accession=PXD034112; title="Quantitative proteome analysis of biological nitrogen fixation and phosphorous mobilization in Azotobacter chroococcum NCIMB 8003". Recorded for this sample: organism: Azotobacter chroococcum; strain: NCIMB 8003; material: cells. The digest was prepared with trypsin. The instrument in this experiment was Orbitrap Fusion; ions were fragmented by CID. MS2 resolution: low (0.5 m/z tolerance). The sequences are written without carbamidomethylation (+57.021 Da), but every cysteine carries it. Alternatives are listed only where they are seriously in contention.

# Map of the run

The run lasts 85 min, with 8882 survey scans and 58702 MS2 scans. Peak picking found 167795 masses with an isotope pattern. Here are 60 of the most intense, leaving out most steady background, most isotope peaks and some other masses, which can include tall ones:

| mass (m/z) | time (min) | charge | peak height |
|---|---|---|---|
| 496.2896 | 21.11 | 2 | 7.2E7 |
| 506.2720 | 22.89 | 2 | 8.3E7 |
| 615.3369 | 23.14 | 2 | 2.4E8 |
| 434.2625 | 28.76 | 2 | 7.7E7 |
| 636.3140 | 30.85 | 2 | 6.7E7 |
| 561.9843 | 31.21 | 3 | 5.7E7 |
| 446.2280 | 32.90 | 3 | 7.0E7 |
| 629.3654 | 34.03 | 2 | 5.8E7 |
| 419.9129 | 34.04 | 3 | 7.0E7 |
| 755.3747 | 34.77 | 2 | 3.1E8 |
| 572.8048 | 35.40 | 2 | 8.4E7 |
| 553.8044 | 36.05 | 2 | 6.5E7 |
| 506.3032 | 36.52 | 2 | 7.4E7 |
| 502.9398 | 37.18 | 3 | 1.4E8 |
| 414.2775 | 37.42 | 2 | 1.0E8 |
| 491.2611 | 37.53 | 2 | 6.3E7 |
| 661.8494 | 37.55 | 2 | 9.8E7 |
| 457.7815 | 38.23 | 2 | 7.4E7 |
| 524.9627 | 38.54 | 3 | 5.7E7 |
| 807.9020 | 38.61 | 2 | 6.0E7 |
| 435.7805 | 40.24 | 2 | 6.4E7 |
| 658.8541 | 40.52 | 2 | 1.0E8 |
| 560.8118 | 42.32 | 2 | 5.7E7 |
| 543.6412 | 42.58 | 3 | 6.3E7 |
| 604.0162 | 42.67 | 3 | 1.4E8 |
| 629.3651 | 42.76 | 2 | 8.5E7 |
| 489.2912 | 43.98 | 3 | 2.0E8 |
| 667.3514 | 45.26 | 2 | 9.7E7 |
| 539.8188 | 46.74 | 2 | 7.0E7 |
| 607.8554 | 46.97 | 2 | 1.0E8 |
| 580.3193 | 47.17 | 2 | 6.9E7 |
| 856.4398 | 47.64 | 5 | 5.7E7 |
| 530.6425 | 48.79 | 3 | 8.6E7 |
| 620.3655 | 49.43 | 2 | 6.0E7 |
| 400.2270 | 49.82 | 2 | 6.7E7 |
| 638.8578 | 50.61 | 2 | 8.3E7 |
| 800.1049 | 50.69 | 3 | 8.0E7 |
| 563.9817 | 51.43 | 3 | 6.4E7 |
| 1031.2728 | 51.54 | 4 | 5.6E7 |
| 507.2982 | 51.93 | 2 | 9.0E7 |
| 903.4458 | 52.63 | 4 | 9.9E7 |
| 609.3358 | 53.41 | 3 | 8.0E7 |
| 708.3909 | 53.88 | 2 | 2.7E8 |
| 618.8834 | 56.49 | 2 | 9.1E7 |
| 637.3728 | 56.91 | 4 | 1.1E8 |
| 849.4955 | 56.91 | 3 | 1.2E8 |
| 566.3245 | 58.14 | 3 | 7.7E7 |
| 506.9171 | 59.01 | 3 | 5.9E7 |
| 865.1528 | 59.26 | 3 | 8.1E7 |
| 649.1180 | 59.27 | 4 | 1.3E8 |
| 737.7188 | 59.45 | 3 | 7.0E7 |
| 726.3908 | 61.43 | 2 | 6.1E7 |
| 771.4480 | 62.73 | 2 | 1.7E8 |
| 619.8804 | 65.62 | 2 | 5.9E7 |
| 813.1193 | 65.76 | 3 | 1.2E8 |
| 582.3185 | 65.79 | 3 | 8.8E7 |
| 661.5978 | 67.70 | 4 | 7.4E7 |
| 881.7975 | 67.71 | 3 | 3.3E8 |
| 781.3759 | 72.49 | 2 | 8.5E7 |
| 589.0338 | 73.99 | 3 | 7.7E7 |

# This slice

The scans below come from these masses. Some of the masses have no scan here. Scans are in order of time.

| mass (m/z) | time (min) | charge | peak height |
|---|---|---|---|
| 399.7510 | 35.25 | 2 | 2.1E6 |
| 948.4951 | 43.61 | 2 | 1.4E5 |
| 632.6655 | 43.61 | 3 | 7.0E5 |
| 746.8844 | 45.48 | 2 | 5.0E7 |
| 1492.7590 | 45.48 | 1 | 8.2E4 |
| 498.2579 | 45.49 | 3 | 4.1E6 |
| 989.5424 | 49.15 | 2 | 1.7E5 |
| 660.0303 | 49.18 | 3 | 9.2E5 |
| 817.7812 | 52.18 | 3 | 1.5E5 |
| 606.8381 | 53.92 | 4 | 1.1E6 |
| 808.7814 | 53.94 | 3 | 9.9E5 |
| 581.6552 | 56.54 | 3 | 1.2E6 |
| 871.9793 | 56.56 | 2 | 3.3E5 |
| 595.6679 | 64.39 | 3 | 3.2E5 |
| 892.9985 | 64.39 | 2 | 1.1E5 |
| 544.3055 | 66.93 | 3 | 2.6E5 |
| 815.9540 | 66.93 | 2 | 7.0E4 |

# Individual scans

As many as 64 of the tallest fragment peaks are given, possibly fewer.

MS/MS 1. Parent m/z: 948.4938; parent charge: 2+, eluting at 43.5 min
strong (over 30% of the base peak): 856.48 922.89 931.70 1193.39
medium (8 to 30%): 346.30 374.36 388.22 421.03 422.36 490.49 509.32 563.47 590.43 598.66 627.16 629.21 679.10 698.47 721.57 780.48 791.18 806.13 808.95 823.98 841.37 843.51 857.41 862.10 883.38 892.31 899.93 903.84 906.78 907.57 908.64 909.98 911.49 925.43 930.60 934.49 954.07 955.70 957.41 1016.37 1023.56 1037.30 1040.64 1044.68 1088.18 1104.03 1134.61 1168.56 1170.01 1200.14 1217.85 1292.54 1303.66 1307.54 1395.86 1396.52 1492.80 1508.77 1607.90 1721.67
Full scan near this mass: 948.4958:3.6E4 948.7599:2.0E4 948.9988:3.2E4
Fragment ions: 374.36 = y3 +AQR, 590.43 = y5 +SE, 856.48 = y7 +HE, 955.70 = y8 +V, 1168.56 = y10 +NV, 1395.86 = y12 +NL, 698.47 = y12²⁺, 1508.77 = y13 +L, 388.22 = b4, 1040.64 = b10, 1023.56 = b10-NH3, 857.41 = y7 isotope
Sequences that fit: {"NTATLNLNVVHESEAQR": "99%"}

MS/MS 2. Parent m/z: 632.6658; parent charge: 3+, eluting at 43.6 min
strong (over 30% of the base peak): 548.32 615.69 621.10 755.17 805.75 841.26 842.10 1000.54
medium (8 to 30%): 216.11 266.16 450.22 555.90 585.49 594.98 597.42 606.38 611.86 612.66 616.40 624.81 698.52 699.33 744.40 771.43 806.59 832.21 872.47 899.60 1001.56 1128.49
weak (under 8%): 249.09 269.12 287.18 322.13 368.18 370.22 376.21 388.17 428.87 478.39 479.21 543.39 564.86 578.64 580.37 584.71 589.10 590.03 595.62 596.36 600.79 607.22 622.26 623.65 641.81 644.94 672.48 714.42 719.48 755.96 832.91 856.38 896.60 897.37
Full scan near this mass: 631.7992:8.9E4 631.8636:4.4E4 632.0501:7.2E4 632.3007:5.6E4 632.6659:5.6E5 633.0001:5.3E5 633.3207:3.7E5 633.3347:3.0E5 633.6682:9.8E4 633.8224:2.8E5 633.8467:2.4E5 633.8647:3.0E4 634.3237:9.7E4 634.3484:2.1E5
The same neutral mass as scan 1, at another charge and at about the same time. The peaks in common include that scan's b4, y7 and y12²⁺.
Fragment ions: 719.48 = y6, 856.38 = y7 +H, 428.87 = y7²⁺, 478.39 = y8²⁺ +V, 584.71 = y10²⁺ +NV, 698.52 = y12²⁺ +NL, 755.17 = y13²⁺ +L, 805.75 = y14²⁺ +T, 841.26 = y15²⁺ +A, 594.98 = y16³⁺ +T, 216.11 = b2 +NT, 287.18 = b3 +A, 388.17 = b4 +T, 832.21 = y15-H2O²⁺, 269.12 = b3-H2O, 370.22 = b4-H2O, 597.42 = b6-H2O
Sequences that fit: {"NTATLNLNVVHESEAQR": "99%"}

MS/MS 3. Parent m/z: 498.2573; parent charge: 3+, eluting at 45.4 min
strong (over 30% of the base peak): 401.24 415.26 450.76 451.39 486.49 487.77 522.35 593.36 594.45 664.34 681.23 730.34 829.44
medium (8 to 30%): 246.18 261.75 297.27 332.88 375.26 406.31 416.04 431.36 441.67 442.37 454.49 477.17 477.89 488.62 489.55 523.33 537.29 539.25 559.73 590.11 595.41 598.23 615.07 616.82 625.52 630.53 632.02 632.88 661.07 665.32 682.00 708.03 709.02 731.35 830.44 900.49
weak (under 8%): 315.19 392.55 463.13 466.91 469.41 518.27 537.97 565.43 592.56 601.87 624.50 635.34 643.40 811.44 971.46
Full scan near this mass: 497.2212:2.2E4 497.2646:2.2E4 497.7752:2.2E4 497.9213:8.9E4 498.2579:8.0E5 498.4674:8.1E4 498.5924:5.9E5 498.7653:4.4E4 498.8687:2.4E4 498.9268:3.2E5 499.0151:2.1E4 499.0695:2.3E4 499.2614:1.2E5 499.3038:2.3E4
Fragment ions: 246.18 = y2 +AR, 375.26 = y3 +E, 522.35 = y4 +F, 261.75 = y4²⁺, 593.36 = y5 +A, 664.34 = y6 +A, 332.88 = y6²⁺, 539.25 = y10²⁺, 590.11 = y11²⁺ +T, 625.52 = y12²⁺ +A, 661.07 = y13²⁺ +A, 315.19 = b4, 730.34 = b8, 829.44 = b9 +V, 415.26 = b9²⁺, 900.49 = b10 +A, 450.76 = b10²⁺, 971.46 = b11 +A, 486.49 = b11²⁺, 559.73 = b12²⁺ +F, 624.50 = b13²⁺ +E, 469.41 = b6-H2O, 811.44 = b9-H2O, 406.31 = b9-H2O²⁺, 297.27 = y5²⁺ or b4-H2O, 523.33 = y4 isotope, 665.32 = y6 isotope, 731.35 = b8 isotope, 830.44 = b9 isotope
Sequences that fit: {"ATAATAENVAAFEAR": "95%", "ATAATEANVAAFEAR": "5%"}
Another sequence also explains some of the peaks.

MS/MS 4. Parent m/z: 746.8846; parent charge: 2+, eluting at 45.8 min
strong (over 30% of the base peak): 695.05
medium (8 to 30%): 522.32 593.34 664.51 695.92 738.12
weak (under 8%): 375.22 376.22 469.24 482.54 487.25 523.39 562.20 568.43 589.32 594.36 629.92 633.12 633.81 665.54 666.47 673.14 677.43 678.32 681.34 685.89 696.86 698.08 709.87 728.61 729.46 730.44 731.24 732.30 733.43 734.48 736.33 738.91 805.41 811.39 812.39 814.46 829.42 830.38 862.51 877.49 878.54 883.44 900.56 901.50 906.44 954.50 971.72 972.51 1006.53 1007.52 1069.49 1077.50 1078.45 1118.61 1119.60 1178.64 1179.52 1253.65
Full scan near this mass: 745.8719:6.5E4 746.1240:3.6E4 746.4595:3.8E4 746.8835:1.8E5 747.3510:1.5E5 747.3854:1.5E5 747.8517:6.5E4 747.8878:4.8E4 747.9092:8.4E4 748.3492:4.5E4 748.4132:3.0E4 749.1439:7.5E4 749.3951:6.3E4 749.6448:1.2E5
Same neutral mass as scan 3, in a different charge state and at about the same time. Recurring here: scan 3's b9, b10, y3, y4, y5 and y6.
Fragment ions: 375.22 = y3 +EAR, 522.32 = y4 +F, 593.34 = y5 +A, 664.51 = y6 +A, 877.49 = y8 +NV, 1006.53 = y9 +E, 1077.50 = y10 +A, 1178.64 = y11 +T, 487.25 = b6, 829.42 = b9 +ENV, 900.56 = b10 +A, 1118.61 = b12 +AF, 469.24 = b6-H2O, 811.39 = b9-H2O, 812.39 = b9-NH3, 883.44 = b10-NH3, 954.50 = b11-NH3, 738.12 = precursor-H2O²⁺, 376.22 = y3 isotope, 523.39 = y4 isotope, 594.36 = y5 isotope, 665.54 = y6 isotope, 830.38 = b9 isotope, 901.50 = b10 isotope, 1007.52 = y9 isotope
Sequences that fit: {"ATAATAENVAAFEAR": "99%"}

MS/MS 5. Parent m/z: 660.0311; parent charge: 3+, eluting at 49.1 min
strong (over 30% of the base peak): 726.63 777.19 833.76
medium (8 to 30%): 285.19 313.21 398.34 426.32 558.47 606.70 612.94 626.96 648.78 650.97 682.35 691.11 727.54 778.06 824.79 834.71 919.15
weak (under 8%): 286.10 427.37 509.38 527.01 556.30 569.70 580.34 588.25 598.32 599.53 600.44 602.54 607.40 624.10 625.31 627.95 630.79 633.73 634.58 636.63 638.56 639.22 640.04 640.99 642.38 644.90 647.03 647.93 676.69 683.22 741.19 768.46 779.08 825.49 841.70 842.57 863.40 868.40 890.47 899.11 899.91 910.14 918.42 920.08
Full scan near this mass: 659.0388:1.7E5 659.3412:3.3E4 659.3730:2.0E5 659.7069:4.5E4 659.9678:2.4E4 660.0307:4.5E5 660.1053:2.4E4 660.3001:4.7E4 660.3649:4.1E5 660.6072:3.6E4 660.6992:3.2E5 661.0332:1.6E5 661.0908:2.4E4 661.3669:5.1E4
Fragment ions: 599.53 = y6, 558.47 = y11²⁺, 626.96 = y12²⁺ +H, 691.11 = y13²⁺ +Q, 726.63 = y14²⁺ +A, 777.19 = y15²⁺ +T, 833.76 = y16²⁺ +L, 612.94 = y18³⁺ +GL, 313.21 = b4, 426.32 = b5 +L, 598.32 = b7 +TA, 863.40 = b9 +QH, 285.19 = a4, 398.34 = a5, 427.37 = b5 isotope
Sequences that fit: {"AAGLLTAQHPGQSFGANIPK": "99%"}

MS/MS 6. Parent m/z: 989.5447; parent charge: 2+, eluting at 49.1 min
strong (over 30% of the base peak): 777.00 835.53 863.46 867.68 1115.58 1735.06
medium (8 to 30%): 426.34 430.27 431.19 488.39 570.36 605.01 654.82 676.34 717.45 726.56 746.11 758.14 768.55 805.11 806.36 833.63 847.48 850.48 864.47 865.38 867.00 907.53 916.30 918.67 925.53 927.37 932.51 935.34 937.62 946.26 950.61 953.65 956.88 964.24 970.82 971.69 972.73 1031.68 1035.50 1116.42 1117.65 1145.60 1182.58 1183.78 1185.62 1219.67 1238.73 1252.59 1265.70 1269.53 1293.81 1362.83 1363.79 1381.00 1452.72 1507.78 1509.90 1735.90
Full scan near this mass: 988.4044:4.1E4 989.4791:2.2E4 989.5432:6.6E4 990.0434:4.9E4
The same neutral mass as scan 5, at another charge and at about the same time. Recurring here: that scan's b5, b9 and y15²⁺.
Fragment ions: 1115.58 = y11, 1252.59 = y12 +H, 777.00 = y15²⁺ +TAQ, 918.67 = y18²⁺ +GLL, 426.34 = b5, 863.46 = b9, 1145.60 = b12 +PGQ, 1507.78 = b16, 1735.06 = b18 +NI, 570.36 = a7, 835.53 = a9, 932.51 = a10, 726.56 = b8 or y14²⁺, 833.63 = y16²⁺ or y8, 864.47 = b9 isotope, 1116.42 = y11 isotope, 1735.90 = b18 isotope
Sequences that fit: {"AAGLLTAQHPGQSFGANIPK": "99%"}

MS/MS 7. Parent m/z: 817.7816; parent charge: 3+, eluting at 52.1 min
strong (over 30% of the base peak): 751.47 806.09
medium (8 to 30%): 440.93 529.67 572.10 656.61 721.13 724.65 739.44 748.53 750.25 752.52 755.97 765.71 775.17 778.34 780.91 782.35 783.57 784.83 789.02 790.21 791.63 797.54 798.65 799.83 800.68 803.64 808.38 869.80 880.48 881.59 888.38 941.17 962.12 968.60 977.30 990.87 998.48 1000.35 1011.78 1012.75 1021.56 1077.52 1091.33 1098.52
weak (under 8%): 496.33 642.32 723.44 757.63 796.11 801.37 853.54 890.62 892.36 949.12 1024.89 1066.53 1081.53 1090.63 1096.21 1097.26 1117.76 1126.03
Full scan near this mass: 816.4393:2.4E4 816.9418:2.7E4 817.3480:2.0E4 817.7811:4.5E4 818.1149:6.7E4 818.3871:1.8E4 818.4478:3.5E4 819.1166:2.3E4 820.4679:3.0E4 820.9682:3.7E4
Fragment ions: 880.48 = y7, 440.93 = y7²⁺, 1098.52 = y9 +SM, 751.47 = y13²⁺, 799.83 = y14²⁺ +P, 949.12 = y17²⁺ +AAR, 1077.52 = y20²⁺ +LSG, 1126.03 = y21²⁺ +P, 853.54 = b9, 721.13 = b15²⁺, 1090.63 = b21²⁺, 881.59 = y7 isotope
Sequences that fit: {"LSPLSGAARPVSCGSMPLLERPR": "99%"}

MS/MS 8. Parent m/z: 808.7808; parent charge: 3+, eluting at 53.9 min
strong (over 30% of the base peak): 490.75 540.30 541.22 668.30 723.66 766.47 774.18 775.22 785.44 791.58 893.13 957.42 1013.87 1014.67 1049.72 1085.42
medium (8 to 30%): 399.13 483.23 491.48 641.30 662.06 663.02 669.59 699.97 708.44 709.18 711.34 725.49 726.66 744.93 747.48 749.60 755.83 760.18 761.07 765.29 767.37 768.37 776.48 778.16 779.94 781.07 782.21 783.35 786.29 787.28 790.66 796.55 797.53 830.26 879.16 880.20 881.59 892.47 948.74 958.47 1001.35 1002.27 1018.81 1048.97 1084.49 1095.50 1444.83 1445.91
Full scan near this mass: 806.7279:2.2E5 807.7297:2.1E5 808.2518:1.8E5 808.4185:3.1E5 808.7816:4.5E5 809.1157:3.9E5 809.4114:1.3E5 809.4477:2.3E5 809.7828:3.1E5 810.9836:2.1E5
Fragment ions: 483.23 = y5, 540.30 = y6 +G, 668.30 = y7 +K, 881.59 = y9 +NV, 490.75 = y10²⁺ +V, 1095.50 = y11 +D, 662.06 = y13²⁺ +NL, 892.47 = y17²⁺, 1013.87 = y19²⁺ +LE, 723.66 = y21³⁺ +AA, 766.47 = y22³⁺ +Q, 785.44 = y23³⁺ +G, 399.13 = b5, 641.30 = b7 +LE, 1444.83 = b14, 879.16 = b17²⁺ +VNV, 787.28 = b8-NH3, 957.42 = y18²⁺ or b10-NH3, 1048.97 = y20²⁺ or b21²⁺, 1084.49 = y21²⁺ or b11-H2O, 541.22 = y6 isotope, 1445.91 = b14 isotope
Sequences that fit: {"AGQAALEYGLKNLDVNVKGPGPGR": "99%"}

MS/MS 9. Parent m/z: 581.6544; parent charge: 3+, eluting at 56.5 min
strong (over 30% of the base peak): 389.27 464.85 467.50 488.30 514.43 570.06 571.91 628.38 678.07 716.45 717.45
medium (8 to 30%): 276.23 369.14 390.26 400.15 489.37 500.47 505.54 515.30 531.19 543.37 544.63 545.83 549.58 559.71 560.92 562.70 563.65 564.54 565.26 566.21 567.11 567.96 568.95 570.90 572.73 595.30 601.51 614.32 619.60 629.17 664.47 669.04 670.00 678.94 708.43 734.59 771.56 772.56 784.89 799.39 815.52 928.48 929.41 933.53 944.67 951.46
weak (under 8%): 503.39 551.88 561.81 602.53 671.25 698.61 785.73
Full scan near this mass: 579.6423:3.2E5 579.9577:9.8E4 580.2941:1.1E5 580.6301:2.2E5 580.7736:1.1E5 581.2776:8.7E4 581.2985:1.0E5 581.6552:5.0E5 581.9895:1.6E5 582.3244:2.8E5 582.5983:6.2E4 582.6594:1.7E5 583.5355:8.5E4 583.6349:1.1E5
Fragment ions: 276.23 = y2 +TR, 389.27 = y3 +I, 488.30 = y4 +V, 601.51 = y5 +L, 716.45 = y6 +D, 815.52 = y7 +V, 565.26 = y10²⁺ +GQE, 614.32 = b6, 799.39 = b8 +GQ, 400.15 = b8²⁺, 928.48 = b9 +E, 464.85 = b9²⁺, 514.43 = b10²⁺ +V, 571.91 = b11²⁺ +D, 628.38 = b12²⁺ +L, 678.07 = b13²⁺ +V, 784.89 = b15²⁺ +IT, 669.04 = b13-H2O²⁺, 734.59 = b14²⁺ or y13-H2O²⁺, 390.26 = y3 isotope, 489.37 = y4 isotope, 602.53 = y5 isotope, 717.45 = y6 isotope
Sequences that fit: {"AGEKDLGQEVDLVITR": "95%"}

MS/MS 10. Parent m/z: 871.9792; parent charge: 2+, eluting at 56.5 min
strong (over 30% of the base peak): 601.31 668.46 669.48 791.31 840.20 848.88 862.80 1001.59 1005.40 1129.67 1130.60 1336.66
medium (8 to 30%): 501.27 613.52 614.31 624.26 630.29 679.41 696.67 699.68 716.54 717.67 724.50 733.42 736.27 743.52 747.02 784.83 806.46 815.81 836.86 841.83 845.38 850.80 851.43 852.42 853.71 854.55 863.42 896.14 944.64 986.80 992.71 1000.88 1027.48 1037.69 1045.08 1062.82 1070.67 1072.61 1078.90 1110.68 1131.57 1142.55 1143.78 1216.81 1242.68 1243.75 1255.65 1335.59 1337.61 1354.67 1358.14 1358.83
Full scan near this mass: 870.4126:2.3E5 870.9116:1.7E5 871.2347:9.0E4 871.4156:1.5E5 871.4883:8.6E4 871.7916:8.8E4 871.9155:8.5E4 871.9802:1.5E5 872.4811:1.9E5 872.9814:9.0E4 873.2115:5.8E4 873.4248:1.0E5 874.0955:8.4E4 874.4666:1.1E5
Same neutral mass as scan 9, at another charge and at about the same time. Recurring here: that scan's b6, y5 and y6.
Fragment ions: 601.31 = y5, 716.54 = y6 +D, 944.64 = y8 +EV, 1072.61 = y9 +Q, 1129.67 = y10 +G, 1242.68 = y11 +L, 679.41 = y12²⁺ +D, 743.52 = y13²⁺ +K, 501.27 = b5, 614.31 = b6 +L, 1027.48 = b10, 1142.55 = b11 +D, 1255.65 = b12 +L, 1354.67 = b13 +V, 1336.66 = b13-H2O, 862.80 = precursor-H2O²⁺, 717.67 = y6 isotope, 1130.60 = y10 isotope, 1243.75 = y11 isotope, 1337.61 = b13-H2O isotope
Sequences that fit: {"AGEKDLGQEVDLVITR": "95%"}

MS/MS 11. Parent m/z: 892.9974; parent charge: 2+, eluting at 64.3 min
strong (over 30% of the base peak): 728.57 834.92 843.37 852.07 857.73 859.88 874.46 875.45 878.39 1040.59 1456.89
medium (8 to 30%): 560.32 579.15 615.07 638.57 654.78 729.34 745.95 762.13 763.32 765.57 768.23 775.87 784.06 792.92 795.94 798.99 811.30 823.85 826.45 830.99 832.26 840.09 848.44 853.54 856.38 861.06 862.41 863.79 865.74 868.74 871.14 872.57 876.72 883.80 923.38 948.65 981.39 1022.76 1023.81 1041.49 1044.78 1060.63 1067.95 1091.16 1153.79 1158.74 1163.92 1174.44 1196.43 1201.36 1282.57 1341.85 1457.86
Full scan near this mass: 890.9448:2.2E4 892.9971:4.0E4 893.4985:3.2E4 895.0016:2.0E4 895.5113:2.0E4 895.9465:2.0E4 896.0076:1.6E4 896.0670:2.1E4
Fragment ions: 728.57 = y6, 1040.59 = y9 +AQL, 1153.79 = y10 +L, 1341.85 = b12, 1456.89 = b13 +D, 834.92 = b15²⁺ +PN, 1041.49 = y9 isotope, 1457.86 = b13 isotope
Sequences that fit: {"SNPFSVLAQLKRDPNV": "90%"}

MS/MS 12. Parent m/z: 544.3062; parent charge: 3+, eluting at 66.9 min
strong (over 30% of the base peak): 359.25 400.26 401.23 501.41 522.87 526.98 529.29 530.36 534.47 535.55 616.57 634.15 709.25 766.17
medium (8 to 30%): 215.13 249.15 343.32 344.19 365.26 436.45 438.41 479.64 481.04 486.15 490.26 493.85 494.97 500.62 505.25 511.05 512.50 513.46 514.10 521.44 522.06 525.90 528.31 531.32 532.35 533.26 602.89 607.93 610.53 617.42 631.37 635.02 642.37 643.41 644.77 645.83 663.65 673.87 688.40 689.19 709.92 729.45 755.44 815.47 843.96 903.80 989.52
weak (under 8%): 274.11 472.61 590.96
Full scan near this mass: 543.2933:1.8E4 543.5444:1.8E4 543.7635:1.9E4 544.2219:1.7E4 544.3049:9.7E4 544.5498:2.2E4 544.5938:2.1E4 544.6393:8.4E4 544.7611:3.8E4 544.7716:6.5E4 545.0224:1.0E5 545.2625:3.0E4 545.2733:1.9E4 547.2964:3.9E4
Fragment ions: 343.32 = y3 +PAR, 400.26 = y4 +G, 729.45 = y7 +SLE, 365.26 = y7²⁺, 673.87 = y12²⁺, 709.25 = y13²⁺ +A, 472.61 = y13³⁺, 766.17 = y14²⁺ +D, 215.13 = b2 +VD, 755.44 = b7, 616.57 = b11²⁺, 644.77 = b12²⁺ +G, 529.29 = y5 or b5, 642.37 = y6 or b6, 989.52 = y9 or b9
Sequences that fit: {"VDADKLLFSLEGPAR": "99%"}

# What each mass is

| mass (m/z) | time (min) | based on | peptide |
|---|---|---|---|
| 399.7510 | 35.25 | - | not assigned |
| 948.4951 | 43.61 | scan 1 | NTATLNLNVVHESEAQR |
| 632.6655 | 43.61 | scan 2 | NTATLNLNVVHESEAQR |
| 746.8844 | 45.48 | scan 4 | ATAATAENVAAFEAR |
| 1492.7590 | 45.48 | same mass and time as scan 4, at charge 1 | ATAATAENVAAFEAR |
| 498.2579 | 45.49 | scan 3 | ATAATAENVAAFEAR |
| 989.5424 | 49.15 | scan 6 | AAGLLTAQHPGQSFGANIPK |
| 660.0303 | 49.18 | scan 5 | AAGLLTAQHPGQSFGANIPK |
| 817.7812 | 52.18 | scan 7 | LSPLSGAARPVSCGSMPLLERPR |
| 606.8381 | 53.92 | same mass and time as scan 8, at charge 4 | AGQAALEYGLKNLDVNVKGPGPGR |
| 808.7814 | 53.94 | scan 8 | AGQAALEYGLKNLDVNVKGPGPGR |
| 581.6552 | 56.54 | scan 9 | AGEKDLGQEVDLVITR |
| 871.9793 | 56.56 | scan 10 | AGEKDLGQEVDLVITR |
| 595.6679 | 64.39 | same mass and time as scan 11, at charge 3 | SNPFSVLAQLKRDPNV |
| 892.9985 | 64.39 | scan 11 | SNPFSVLAQLKRDPNV |
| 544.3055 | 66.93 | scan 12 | VDADKLLFSLEGPAR |
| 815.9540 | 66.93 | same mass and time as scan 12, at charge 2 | VDADKLLFSLEGPAR |